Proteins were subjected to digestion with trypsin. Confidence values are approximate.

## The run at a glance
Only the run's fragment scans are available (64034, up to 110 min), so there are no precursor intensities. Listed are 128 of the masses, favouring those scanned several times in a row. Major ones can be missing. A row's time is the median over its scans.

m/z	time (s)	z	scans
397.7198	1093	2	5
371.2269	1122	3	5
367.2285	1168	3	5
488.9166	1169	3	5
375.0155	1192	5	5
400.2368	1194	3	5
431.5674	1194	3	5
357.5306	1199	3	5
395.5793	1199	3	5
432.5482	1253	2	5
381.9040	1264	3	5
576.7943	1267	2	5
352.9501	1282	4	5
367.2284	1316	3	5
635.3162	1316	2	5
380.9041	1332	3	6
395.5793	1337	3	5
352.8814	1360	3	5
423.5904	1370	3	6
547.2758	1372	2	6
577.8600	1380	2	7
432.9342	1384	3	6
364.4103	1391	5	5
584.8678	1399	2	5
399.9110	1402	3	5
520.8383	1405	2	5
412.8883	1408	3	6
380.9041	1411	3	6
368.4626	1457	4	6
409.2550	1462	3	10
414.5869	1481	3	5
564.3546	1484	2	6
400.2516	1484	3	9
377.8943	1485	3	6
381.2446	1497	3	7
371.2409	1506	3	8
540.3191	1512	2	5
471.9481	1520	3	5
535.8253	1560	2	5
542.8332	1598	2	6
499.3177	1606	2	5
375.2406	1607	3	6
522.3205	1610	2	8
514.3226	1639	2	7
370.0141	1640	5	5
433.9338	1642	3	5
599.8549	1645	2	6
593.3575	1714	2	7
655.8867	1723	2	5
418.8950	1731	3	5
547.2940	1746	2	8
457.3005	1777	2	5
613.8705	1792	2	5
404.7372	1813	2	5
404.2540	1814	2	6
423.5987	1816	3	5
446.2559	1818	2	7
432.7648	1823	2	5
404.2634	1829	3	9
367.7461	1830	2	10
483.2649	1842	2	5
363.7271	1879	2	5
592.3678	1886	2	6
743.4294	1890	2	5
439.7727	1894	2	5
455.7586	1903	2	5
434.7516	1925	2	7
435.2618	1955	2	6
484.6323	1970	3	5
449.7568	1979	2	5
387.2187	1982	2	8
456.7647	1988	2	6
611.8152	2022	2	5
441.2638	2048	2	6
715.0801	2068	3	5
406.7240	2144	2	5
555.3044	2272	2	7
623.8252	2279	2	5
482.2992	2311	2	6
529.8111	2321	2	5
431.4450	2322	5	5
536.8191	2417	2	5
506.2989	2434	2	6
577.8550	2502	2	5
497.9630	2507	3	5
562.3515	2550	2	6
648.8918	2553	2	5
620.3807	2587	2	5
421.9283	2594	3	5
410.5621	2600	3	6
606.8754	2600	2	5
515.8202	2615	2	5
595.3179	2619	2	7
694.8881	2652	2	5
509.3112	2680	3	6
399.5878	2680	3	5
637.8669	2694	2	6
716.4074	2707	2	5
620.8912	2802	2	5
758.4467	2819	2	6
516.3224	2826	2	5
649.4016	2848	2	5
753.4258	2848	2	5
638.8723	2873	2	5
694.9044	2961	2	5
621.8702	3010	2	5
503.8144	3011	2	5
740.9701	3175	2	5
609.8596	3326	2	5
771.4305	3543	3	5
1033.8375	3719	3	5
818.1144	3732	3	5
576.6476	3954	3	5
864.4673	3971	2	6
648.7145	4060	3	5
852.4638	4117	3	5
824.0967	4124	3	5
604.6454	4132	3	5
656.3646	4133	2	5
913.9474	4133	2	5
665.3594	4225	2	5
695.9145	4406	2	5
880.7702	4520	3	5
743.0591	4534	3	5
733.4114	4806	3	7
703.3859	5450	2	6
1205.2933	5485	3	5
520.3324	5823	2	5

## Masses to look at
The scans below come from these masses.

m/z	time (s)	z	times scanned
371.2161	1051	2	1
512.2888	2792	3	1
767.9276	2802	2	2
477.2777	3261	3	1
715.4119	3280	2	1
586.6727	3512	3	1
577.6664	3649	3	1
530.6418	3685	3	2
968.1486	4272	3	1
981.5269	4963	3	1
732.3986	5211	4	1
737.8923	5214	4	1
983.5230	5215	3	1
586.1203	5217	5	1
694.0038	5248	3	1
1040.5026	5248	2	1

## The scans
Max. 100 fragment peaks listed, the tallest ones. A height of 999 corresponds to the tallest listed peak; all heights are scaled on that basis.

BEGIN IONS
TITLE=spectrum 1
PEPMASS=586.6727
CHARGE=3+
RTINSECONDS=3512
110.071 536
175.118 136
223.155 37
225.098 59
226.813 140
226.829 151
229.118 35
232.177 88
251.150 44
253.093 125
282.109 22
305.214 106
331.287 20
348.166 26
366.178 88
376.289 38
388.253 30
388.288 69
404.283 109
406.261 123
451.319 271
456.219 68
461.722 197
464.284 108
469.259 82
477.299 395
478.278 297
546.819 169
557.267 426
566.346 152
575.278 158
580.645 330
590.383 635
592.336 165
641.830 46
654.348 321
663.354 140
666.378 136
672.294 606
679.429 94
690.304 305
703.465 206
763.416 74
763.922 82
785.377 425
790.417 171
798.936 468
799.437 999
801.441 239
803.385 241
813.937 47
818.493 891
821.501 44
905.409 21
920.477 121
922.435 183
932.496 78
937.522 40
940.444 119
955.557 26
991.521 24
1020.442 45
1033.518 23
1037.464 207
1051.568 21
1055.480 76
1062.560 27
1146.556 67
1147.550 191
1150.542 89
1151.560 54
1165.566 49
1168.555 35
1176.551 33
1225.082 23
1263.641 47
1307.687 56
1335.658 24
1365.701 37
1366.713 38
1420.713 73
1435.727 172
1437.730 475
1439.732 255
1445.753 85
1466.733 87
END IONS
Top candidate: [+304.2071]-VFDRDAALDK[+304.2071]
Confidence: good, 90%
Fragment ions: 654.348 (b(9)(2+)), 451.319 (y(1)), 546.819 (y(7)(2+)), 566.346 (y(2)), 666.378 (b(3)), 920.477 (b(5)-17), 404.283 (b(1)), 305.214 (whole tag), 679.429 (y(3)), 469.259 (b(5)(2+)), 1307.687 (b(9)), 821.501 (y(5)), 376.289 (a(1)), 1062.560 (b(7)-17), 991.521 (b(6)-17)

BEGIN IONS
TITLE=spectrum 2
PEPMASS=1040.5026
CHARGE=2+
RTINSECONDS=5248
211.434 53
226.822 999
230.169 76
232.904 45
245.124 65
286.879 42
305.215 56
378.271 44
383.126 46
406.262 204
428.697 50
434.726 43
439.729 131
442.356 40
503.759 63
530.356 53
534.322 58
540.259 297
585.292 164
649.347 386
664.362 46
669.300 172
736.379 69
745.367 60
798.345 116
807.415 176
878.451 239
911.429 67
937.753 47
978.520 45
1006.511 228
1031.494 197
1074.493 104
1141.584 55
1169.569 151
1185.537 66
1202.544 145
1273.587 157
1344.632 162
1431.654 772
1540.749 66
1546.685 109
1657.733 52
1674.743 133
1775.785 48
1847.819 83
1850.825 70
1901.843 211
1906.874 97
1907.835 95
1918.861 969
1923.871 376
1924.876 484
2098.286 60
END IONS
Top candidate: [+304.2071]-TQDSAAQYLEEMFSR
Confidence: firm, 99%
Fragment ions: 1431.654 (y(12)), 649.347 (b(3)), 540.259 (y(4)), 878.451 (b(6)), 1006.511 (b(7)), 406.262 (b(1)), 1031.494 (parent-18(2+)), 807.415 (b(5)), 669.300 (y(5)), 1344.632 (y(11)), 1273.587 (y(10)), 1169.569 (b(8)), 1202.544 (y(9)), 1674.743 (y(14)), 798.345 (y(6)), 1546.685 (y(13)), 1074.493 (y(8)), 736.379 (b(4)), 911.429 (y(7)), 1540.749 (b(11)), 245.124 (y(2)-17), 534.322 (b(2)), 305.215 (whole tag), 1141.584 (a(8)), 978.520 (a(7)), 378.271 (a(1))

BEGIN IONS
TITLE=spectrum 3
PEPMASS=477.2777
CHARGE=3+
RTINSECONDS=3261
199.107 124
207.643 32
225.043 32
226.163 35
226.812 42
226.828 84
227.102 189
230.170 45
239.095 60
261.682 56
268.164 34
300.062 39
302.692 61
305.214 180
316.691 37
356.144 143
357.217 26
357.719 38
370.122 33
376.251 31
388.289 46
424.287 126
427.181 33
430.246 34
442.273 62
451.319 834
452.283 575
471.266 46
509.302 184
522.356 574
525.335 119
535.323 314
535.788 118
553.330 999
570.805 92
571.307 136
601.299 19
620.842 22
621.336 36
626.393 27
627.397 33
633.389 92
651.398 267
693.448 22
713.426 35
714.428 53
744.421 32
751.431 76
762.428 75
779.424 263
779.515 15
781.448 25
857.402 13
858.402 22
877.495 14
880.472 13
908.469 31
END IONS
Top candidate: [+304.2071]-FTPEEAK[+304.2071]
Confidence: good, 90%
Fragment ions: 553.330 (b(2)), 451.319 (y(1)), 452.283 (b(1)), 522.356 (y(2)), 535.323 (b(2)-18), 651.398 (y(3)), 779.424 (b(4)), 227.102 (int. PE), 305.214 (whole tag), 356.144 (int. PEE), 424.287 (a(1)), 199.107 (int. TP), 525.335 (a(2)), 633.389 (y(3)-18), 751.431 (a(4)), 762.428 (y(4)-18), 261.682 (y(2)(2+)), 226.163 (y(1)(2+)), 430.246 (y(5)-18(2+)), 427.181 (int. PEEA), 908.469 (b(5)), 877.495 (y(5)), 880.472 (a(5))

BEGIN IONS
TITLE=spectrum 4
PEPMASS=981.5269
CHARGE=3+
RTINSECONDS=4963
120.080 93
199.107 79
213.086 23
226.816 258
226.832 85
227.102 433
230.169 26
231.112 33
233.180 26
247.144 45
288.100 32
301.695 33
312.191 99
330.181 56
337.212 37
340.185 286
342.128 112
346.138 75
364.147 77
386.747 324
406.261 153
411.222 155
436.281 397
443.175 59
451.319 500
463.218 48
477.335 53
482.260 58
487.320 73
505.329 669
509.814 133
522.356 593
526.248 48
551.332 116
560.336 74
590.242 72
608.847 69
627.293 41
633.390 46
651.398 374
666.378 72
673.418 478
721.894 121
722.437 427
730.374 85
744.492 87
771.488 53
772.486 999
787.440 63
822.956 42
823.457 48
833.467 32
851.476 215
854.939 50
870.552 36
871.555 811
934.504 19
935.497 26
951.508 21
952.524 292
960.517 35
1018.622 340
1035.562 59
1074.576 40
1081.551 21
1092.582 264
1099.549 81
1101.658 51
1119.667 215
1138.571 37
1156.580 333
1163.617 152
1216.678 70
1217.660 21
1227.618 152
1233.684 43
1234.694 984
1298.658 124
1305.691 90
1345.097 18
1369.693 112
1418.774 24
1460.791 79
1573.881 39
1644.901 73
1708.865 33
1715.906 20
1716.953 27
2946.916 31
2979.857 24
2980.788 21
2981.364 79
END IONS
Top candidate: [+304.2071]-TVPAVVFTDPEIAAAGM[+15.9949]TEAEAK[+304.2071]
Confidence: firm, 99%
Fragment ions: 772.486 (b(5)), 1234.694 (b(9)), 871.555 (b(6)), 505.329 (b(2)), 522.356 (y(2)), 451.319 (y(1)), 673.418 (b(4)), 227.102 (int. PE), 722.437 (y(4)), 651.398 (y(3)), 1018.622 (b(7)), 1156.580 (y(8)), 952.524 (y(6)), 340.185 (int. PEI), 1092.582 (y(8)-64), 1119.667 (b(8)), 851.476 (y(5)), 411.222 (int. PEIA), 406.261 (b(1)), 1163.617 (y(9)-64), 1227.618 (y(9)), 1298.658 (y(10)), 1369.693 (y(11)), 342.128 (int. DPE), 120.080 (immonium F), 1305.691 (y(11)-64), 744.492 (a(5)), 1099.549 (y(7)), 1460.791 (b(11)), 199.107 (int. PE-28), 364.147 (int. FTD), 346.138 (int. FTD-18), 487.320 (b(2)-18), 1644.901 (b(13)), 1216.678 (b(9)-18), 1035.562 (y(7)-64), 443.175 (int. TDPE), 482.260 (int. PEIAA), 477.335 (a(2)), 1101.658 (b(8)-18), 854.939 (y(14)(2+)), 463.218 (int. VFTD), 633.390 (y(3)-18), 247.144 (int. VF), 1573.881 (b(12)), 1138.571 (y(8)-18), 1708.865 (y(14)), 833.467 (y(5)-18), 935.497 (y(6)-17), 1418.774 (y(12)-64), 213.086 (int. DP), 1081.551 (y(7)-18)

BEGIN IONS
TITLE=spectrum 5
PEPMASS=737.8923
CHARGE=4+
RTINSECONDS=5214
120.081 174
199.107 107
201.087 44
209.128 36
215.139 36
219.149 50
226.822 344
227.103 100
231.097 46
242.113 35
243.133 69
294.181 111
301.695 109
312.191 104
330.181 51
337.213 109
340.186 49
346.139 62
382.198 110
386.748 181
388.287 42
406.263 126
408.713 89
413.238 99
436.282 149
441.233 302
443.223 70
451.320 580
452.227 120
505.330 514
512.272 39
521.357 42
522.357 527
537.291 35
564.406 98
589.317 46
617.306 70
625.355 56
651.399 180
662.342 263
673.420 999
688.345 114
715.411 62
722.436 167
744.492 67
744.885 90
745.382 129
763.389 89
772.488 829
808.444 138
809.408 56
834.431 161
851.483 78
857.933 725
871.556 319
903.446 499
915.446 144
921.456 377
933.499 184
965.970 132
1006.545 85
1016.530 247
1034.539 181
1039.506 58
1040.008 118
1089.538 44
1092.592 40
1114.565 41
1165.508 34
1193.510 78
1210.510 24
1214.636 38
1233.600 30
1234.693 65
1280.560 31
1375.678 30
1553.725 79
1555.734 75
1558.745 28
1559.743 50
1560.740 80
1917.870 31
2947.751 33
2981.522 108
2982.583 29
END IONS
Relative to scan 4, this peptide measures about 5.98 Da heavier. The peaks in common include scan 4's b(4), b(5), b(6), b(9), y(1), y(2), y(3) and y(4). Shifted by that mass, divided by the ion's charge: scan 4's y(9) to 1233.600, y(11) to 1375.678, y(14)(2+) to 857.933.
Top candidate: [+304.2071]-TVPAVVFTDPEIAAAGMTEAEAK[+304.2071] plus a sodium ion in place of a proton (+21.982 Da), site not determined
Confidence: good, 90%
Fragment ions: 673.420 (b(4)), 772.488 (b(5)), 857.933 (y(14)(2+)), 451.320 (y(1)), 522.357 (y(2)), 505.330 (b(2)), 871.556 (b(6)), 651.399 (y(3)), 120.081 (immonium F), 722.436 (y(4)), 915.446 (y(15)(2+)), 965.970 (y(16)(2+)), 745.382 (y(12)(2+) M+1), 406.263 (b(1)), 1040.008 (y(17)(2+) M+1), 688.345 (y(11)(2+)), 199.107 (int. PE-28), 227.103 (int. PE), 744.885 (y(12)(2+)), 617.306 (y(9)(2+)), 243.133 (int. EI), 744.492 (a(5)), 1234.693 (b(9)), 1039.506 (y(17)(2+)), 809.408 (y(13)(2+)), 340.186 (int. PEI), 201.087 (int. AE), 215.139 (int. EI-28), 1375.678 (y(11)), 1233.600 (y(9))

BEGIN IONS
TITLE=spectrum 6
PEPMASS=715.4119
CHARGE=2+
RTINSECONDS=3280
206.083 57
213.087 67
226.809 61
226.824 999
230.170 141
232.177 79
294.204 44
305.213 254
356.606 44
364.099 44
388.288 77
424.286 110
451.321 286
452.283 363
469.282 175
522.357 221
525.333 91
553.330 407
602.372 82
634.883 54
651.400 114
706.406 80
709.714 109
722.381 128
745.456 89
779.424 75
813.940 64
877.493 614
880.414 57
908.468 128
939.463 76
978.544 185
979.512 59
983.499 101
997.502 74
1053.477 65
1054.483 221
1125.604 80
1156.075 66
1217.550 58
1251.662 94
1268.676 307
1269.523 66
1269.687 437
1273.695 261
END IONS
The same neutral mass as scan 3, in a different charge state and at about the same time. Recurring here: scan 3's b(1), b(2), b(4), b(5), y(1), y(2), y(3) and y(5).
Top candidate: [+304.2071]-FTPEEAK[+304.2071]
Confidence: firm, 98%
Fragment ions: 877.493 (y(5)), 553.330 (b(2)), 452.283 (b(1)), 451.321 (y(1)), 305.213 (whole tag), 522.357 (y(2)), 978.544 (y(6)), 908.468 (b(5)), 651.400 (y(3)), 424.286 (a(1)), 525.333 (a(2)), 706.406 (parent-18(2+)), 779.424 (b(4)), 979.512 (b(6))

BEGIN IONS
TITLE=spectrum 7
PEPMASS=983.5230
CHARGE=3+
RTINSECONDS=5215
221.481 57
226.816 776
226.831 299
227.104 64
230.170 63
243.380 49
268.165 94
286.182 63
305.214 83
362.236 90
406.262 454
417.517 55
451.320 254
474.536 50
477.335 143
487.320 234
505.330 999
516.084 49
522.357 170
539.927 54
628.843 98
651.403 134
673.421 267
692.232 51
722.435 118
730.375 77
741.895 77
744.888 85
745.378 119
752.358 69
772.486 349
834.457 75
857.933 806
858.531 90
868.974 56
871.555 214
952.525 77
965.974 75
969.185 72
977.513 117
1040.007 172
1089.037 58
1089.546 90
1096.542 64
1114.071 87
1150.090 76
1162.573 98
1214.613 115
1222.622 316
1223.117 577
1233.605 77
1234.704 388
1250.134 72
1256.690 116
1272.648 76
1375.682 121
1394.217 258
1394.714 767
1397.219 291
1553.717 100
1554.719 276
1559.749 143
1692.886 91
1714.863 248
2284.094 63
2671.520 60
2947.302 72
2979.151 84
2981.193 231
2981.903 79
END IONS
The same neutral mass as scan 5, in a different charge state and at about the same time. Recurring here: scan 5's y(2), y(3), y(4), y(9), y(11), y(12)(2+), y(14)(2+) and y(16)(2+).
Top candidate: [+304.2071]-TVPAVVFTDPEIAAAGMTEAEAK[+304.2071] plus a sodium ion in place of a proton (+21.982 Da), site not determined
Confidence: good, 90%
Fragment ions: 505.330 (b(2)), 857.933 (y(14)(2+)), 1223.117 (y(21)(2+) M+1), 406.262 (b(1)), 1234.704 (b(9)), 772.486 (b(5)), 1222.622 (y(21)(2+)), 673.421 (b(4)), 451.320 (y(1)), 1714.863 (y(14)), 487.320 (b(2)-18), 871.555 (b(6)), 522.357 (y(2)), 477.335 (a(2)), 651.403 (y(3)), 1375.682 (y(11)), 722.435 (y(4)), 977.513 (parent-18(3+)), 1162.573 (y(8)), 268.165 (int. VPA), 1089.546 (y(18)(2+) M+1), 744.888 (y(12)(2+)), 305.214 (whole tag), 1233.605 (y(9)), 965.974 (y(16)(2+)), 227.104 (int. PE), 1089.037 (y(18)(2+))

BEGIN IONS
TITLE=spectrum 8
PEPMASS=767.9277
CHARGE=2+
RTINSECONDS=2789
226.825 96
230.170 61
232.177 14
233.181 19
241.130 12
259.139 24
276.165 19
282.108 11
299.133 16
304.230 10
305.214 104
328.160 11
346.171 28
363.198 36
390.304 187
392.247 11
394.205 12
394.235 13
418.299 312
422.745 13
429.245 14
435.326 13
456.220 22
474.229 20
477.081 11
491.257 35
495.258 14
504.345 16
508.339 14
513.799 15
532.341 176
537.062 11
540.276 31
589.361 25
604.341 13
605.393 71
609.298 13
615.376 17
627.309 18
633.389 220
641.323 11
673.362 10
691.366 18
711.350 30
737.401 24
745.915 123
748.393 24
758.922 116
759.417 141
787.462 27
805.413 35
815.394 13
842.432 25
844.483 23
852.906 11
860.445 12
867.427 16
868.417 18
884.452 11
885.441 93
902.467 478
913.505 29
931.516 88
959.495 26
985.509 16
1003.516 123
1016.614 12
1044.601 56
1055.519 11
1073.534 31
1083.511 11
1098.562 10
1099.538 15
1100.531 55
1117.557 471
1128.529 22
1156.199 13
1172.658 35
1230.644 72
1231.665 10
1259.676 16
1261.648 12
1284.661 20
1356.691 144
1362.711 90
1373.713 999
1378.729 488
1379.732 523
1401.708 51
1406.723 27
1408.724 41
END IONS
Top candidate: [+304.2071]-INTPGGSLQSTR
Confidence: firm, 99%
Fragment ions: 902.467 (y(9)), 1117.557 (y(11)), 418.299 (b(1)), 633.389 (b(3)), 390.304 (a(1)), 532.341 (b(2)), 759.417 (parent-17(2+)), 1003.516 (y(10)), 758.922 (parent-18(2+)), 305.214 (whole tag), 885.441 (y(9)-17), 931.516 (b(7)), 605.393 (a(3)), 1044.601 (b(8)), 1100.531 (y(11)-17), 363.198 (y(3)), 491.257 (y(4)), 805.413 (y(8)), 1172.658 (b(9)), 540.276 (int. PGGSLQ), 913.505 (b(7)-18), 346.171 (y(3)-17), 787.462 (b(5)), 259.139 (y(2)-17), 748.393 (y(7)), 844.483 (b(6)), 474.229 (y(4)-17), 276.165 (y(2)), 691.366 (y(6)), 615.376 (b(3)-18), 504.345 (a(2)), 299.133 (int. PGGS), 985.509 (y(10)-18), 1099.538 (y(11)-18), 604.341 (y(5)), 394.205 (y(8)-18(2+)), 884.452 (y(9)-18), 673.362 (y(6)-18)

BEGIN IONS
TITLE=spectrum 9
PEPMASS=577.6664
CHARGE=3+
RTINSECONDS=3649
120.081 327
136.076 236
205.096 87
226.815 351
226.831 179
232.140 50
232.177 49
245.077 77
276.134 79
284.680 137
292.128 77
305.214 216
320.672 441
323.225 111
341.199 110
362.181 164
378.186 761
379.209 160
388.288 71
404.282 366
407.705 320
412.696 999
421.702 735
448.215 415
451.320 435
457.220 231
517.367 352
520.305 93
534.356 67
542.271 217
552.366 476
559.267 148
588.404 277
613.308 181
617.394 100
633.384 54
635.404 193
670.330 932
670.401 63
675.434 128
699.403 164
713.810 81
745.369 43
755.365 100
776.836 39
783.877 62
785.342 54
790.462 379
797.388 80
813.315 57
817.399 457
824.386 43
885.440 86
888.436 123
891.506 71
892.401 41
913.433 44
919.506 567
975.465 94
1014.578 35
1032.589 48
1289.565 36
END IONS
Top candidate: [+304.2071]-VIASDELM[+15.9949]TK[+304.2071]
Confidence: firm, 99%
Fragment ions: 919.506 (b(6)), 552.366 (y(2)), 451.320 (y(1)), 790.462 (b(5)), 404.282 (b(1)), 517.367 (b(2)), 588.404 (b(3)), 305.214 (whole tag), 635.404 (y(3)-64), 699.403 (y(3)), 675.434 (b(4)), 341.199 (y(3)-18(2+)), 891.506 (a(6)), 534.356 (y(2)-18), 1032.589 (b(7)), 1014.578 (b(7)-18)

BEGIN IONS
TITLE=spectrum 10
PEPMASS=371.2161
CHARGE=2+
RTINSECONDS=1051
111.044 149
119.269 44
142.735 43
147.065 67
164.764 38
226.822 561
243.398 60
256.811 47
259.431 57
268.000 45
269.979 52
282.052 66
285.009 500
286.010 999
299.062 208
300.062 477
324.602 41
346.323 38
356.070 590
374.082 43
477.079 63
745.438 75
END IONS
Top candidate: no peptide assigned

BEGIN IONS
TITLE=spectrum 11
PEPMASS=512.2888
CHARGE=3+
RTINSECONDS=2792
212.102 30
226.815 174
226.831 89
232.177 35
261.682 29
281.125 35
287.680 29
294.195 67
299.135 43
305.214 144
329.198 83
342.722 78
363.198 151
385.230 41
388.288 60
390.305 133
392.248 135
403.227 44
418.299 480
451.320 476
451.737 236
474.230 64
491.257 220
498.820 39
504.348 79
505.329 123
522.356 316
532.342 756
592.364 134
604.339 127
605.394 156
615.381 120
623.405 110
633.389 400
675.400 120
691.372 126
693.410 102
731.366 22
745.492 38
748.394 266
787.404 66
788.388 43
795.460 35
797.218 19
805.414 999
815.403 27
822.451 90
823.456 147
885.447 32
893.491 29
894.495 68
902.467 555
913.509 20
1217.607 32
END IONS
The same neutral mass as scan 8, at another charge and at about the same time. Shared peaks include scan 8's b(3), y(3), y(4), y(5), y(6), y(7), y(8) and y(9).
Top candidate: [+304.2071]-INTPGGSLQSTR
Confidence: firm, 99%
Fragment ions: 805.414 (y(8)), 532.342 (b(2)), 902.467 (y(9)), 418.299 (b(1)), 633.389 (b(3)), 748.394 (y(7)), 451.737 (y(9)(2+)), 491.257 (y(4)), 605.394 (a(3)), 363.198 (y(3)), 305.214 (whole tag), 390.305 (a(1)), 604.339 (y(5)), 691.372 (y(6)), 615.381 (b(3)-18), 504.348 (a(2)), 787.404 (y(8)-18), 474.230 (y(4)-17), 788.388 (y(8)-17), 299.135 (int. PGGS), 885.447 (y(9)-17), 212.102 (int. PGG), 731.366 (y(7)-17), 913.509 (b(7)-18)

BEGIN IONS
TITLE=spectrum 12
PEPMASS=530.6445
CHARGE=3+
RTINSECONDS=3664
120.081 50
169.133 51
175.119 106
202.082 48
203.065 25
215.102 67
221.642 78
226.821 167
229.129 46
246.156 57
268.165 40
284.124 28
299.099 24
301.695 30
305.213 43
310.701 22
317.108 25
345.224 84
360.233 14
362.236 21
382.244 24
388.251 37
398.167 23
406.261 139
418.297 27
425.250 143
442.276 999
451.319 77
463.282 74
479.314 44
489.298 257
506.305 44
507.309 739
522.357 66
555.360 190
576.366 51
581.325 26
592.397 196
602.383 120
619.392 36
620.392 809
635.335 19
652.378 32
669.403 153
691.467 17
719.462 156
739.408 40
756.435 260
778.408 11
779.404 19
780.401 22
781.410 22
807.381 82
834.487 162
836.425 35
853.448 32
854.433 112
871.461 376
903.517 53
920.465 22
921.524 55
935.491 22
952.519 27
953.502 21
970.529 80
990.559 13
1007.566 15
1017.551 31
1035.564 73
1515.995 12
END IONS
Top candidate: [+304.2071]-TTIVDSNLPVAR
Confidence: firm, 99%
Fragment ions: 442.276 (y(4)), 620.392 (b(3)), 507.309 (b(2)), 871.461 (y(8)), 756.435 (y(7)), 489.298 (b(2)-18), 592.397 (a(3)), 555.360 (y(5)), 834.487 (b(5)), 719.462 (b(4)), 669.403 (y(6)), 425.250 (y(4)-17), 406.261 (b(1)), 602.383 (b(3)-18), 854.433 (y(8)-17), 175.119 (y(1)), 345.224 (y(3)), 970.529 (y(9)), 221.642 (y(4)(2+)), 1035.564 (b(7)), 215.102 (int. VD), 246.156 (y(2)), 921.524 (b(6)), 903.517 (b(6)-18), 202.082 (int. SN), 229.129 (y(2)-17), 479.314 (a(2)), 305.213 (whole tag), 268.165 (int. PVA), 739.408 (y(7)-17), 853.448 (y(8)-18), 652.378 (y(6)-17), 1017.551 (b(7)-18), 952.519 (y(9)-18), 203.065 (int. DS), 317.108 (int. DSN), 299.099 (int. DSN-18), 953.502 (y(9)-17), 691.467 (a(4)), 1007.566 (a(7))

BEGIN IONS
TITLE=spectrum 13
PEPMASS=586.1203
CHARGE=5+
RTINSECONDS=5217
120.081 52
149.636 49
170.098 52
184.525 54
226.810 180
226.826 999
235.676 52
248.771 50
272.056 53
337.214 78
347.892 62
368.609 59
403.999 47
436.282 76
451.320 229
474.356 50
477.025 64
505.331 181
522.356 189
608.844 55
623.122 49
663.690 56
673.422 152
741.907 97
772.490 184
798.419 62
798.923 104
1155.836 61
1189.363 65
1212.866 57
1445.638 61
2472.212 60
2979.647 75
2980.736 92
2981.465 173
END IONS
Against scan 4, the neutral mass is about 15.99 Da lighter. The peaks in common include scan 4's b(2), b(4), b(5), y(1) and y(2).
Top candidate: [+304.2071]-TVPAVVFTDPEIAAAGMTEAEAK[+304.2071]
Confidence: good, 90%
Fragment ions: 451.320 (y(1)), 522.356 (y(2)), 772.490 (b(5)), 505.331 (b(2)), 673.422 (b(4)), 798.923 (y(13)(2+) M+1), 798.419 (y(13)(2+)), 120.081 (immonium F)

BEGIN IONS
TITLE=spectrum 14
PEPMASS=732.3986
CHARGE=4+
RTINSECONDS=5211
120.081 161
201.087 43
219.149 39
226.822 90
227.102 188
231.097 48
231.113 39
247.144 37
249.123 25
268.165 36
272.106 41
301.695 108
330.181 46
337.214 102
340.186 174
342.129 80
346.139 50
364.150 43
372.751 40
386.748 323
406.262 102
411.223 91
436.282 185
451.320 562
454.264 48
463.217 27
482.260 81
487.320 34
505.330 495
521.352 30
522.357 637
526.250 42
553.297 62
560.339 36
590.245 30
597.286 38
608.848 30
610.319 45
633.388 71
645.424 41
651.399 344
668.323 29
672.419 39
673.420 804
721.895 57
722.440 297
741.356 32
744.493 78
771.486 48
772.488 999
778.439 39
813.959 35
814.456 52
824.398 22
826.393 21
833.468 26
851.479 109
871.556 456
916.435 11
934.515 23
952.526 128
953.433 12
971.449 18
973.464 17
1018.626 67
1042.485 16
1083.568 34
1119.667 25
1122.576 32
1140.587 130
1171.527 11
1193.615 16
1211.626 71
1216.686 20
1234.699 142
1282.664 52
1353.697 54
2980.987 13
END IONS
The same neutral mass as scan 13, in a different charge state and at about the same time. Recurring here: scan 13's b(2), b(4), b(5), y(1) and y(2).
Top candidate: [+304.2071]-TVPAVVFTDPEIAAAGMTEAEAK[+304.2071]
Confidence: firm, 99%
Fragment ions: 772.488 (b(5)), 673.420 (b(4)), 522.357 (y(2)), 451.320 (y(1)), 505.330 (b(2)), 871.556 (b(6)), 651.399 (y(3)), 722.440 (y(4)), 227.102 (int. PE), 340.186 (int. PEI), 120.081 (immonium F), 1234.699 (b(9)), 1140.587 (y(8)), 952.526 (y(6)), 851.479 (y(5)), 406.262 (b(1)), 411.223 (int. PEIA), 482.260 (int. PEIAA), 342.129 (int. DPE), 744.493 (a(5)), 1211.626 (y(9)), 633.388 (y(3)-18), 1018.626 (b(7)), 553.297 (int. PEIAAA), 1353.697 (y(11)), 1282.664 (y(10)), 346.139 (int. FTD-18), 231.097 (int. TE), 201.087 (int. EA), 364.150 (int. FTD), 645.424 (a(4)), 219.149 (int. VF-28), 231.113 (int. FT-18), 247.144 (int. VF), 268.165 (int. VPA), 1083.568 (y(7)), 487.320 (b(2)-18), 1122.576 (y(8)-18), 463.217 (int. VFTD), 833.468 (y(5)-18), 1119.667 (b(8)), 249.123 (int. FT), 934.515 (y(6)-18), 1216.686 (b(9)-18), 1193.615 (y(9)-18)

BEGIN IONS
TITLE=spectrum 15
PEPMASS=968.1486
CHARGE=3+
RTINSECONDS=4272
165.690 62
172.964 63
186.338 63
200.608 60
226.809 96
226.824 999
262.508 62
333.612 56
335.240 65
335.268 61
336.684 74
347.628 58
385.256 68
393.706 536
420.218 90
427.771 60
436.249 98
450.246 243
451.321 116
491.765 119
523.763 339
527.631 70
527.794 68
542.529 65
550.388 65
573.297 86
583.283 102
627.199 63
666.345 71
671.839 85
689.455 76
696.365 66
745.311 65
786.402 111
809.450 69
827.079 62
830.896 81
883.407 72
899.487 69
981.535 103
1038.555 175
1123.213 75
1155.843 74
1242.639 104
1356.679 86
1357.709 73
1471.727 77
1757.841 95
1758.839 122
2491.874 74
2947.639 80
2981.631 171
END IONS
Top candidate: [+304.2071]-ETHNLM[+15.9949]VGGTADNGFGTALLYSGTR
Confidence: firm, 99%
Fragment ions: 393.706 (b(4)(2+)), 523.763 (b(6)(2+)), 450.246 (b(5)(2+)), 1038.555 (y(10)), 1758.839 (y(18) M+1), 786.402 (b(4)), 1242.639 (y(12)), 981.535 (y(9)), 583.283 (y(5)), 1757.841 (y(18)), 420.218 (y(4)), 573.297 (b(7)(2+)), 1356.679 (y(13)), 671.839 (b(10)-18(2+)), 830.896 (b(13)(2+)), 1471.727 (y(14)), 336.684 (b(3)(2+)), 899.487 (b(5)), 809.450 (y(7)), 696.365 (y(6))

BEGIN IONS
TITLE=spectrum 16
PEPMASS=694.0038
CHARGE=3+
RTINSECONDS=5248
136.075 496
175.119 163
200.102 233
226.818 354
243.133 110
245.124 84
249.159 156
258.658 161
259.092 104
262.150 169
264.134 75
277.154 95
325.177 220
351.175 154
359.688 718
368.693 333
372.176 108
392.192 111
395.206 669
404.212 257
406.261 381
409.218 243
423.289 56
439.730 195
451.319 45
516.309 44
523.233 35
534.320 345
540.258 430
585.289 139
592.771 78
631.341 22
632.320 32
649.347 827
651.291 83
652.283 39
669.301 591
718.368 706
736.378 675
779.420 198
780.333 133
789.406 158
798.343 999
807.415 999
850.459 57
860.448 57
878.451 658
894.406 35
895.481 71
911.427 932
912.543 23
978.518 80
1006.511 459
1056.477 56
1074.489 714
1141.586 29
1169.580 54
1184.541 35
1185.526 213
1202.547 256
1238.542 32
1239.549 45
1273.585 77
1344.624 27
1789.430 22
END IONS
The same neutral mass as scan 2, in a different charge state and at about the same time. Shared peaks include scan 2's y(4), y(5), y(6), y(7), y(8), y(9), y(10) and y(11).
Top candidate: [+304.2071]-TQDSAAQYLEEMFSR
Confidence: firm, 99%
Fragment ions: 798.343 (y(6)), 807.415 (b(5)), 911.427 (y(7)), 649.347 (b(3)), 1074.489 (y(8)), 718.368 (b(4)-18), 736.378 (b(4)), 878.451 (b(6)), 669.301 (y(5)), 136.075 (immonium Y), 1006.511 (b(7)), 540.258 (y(4)), 406.261 (b(1)), 534.320 (b(2)), 1202.547 (y(9)), 409.218 (y(3)), 200.102 (int. AQ), 1185.526 (y(9)-17), 779.420 (a(5)), 262.150 (y(2)), 175.119 (y(1)), 789.406 (b(5)-18), 249.159 (int. YL-28), 780.333 (y(6)-18), 392.192 (y(3)-17), 243.133 (int. LE), 372.176 (int. LEE), 259.092 (int. EE), 277.154 (int. YL), 245.124 (y(2)-17), 651.291 (y(5)-18), 978.518 (a(7)), 592.771 (y(9)-18(2+)), 1273.585 (y(10)), 850.459 (a(6)), 860.448 (b(6)-18), 1056.477 (y(8)-18), 1169.580 (b(8)), 516.309 (b(2)-18), 1184.541 (y(9)-18), 523.233 (y(4)-17), 894.406 (y(7)-17), 632.320 (b(3)-17), 1344.624 (y(11)), 631.341 (b(3)-18)

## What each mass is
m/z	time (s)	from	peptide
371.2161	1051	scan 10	not assigned
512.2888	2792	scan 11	[+304.2071]-INTPGGSLQSTR
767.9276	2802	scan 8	[+304.2071]-INTPGGSLQSTR
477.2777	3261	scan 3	[+304.2071]-FTPEEAK[+304.2071]
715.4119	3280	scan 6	[+304.2071]-FTPEEAK[+304.2071]
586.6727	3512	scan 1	[+304.2071]-VFDRDAALDK[+304.2071]
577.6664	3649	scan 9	[+304.2071]-VIASDELM[+15.9949]TK[+304.2071]
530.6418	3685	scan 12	[+304.2071]-TTIVDSNLPVAR
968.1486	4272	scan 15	[+304.2071]-ETHNLM[+15.9949]VGGTADNGFGTALLYSGTR
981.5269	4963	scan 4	[+304.2071]-TVPAVVFTDPEIAAAGM[+15.9949]TEAEAK[+304.2071]
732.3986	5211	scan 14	[+304.2071]-TVPAVVFTDPEIAAAGMTEAEAK[+304.2071]
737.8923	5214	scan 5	[+304.2071]-TVPAVVFTDPEIAAAGMTEAEAK[+304.2071] with a sodium ion in place of a proton (+21.982 Da); the site is not settled
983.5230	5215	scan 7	[+304.2071]-TVPAVVFTDPEIAAAGMTEAEAK[+304.2071] + a sodium ion in place of a proton (+21.982 Da) (site open)
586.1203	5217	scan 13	[+304.2071]-TVPAVVFTDPEIAAAGMTEAEAK[+304.2071]
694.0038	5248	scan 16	[+304.2071]-TQDSAAQYLEEMFSR
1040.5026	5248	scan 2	[+304.2071]-TQDSAAQYLEEMFSR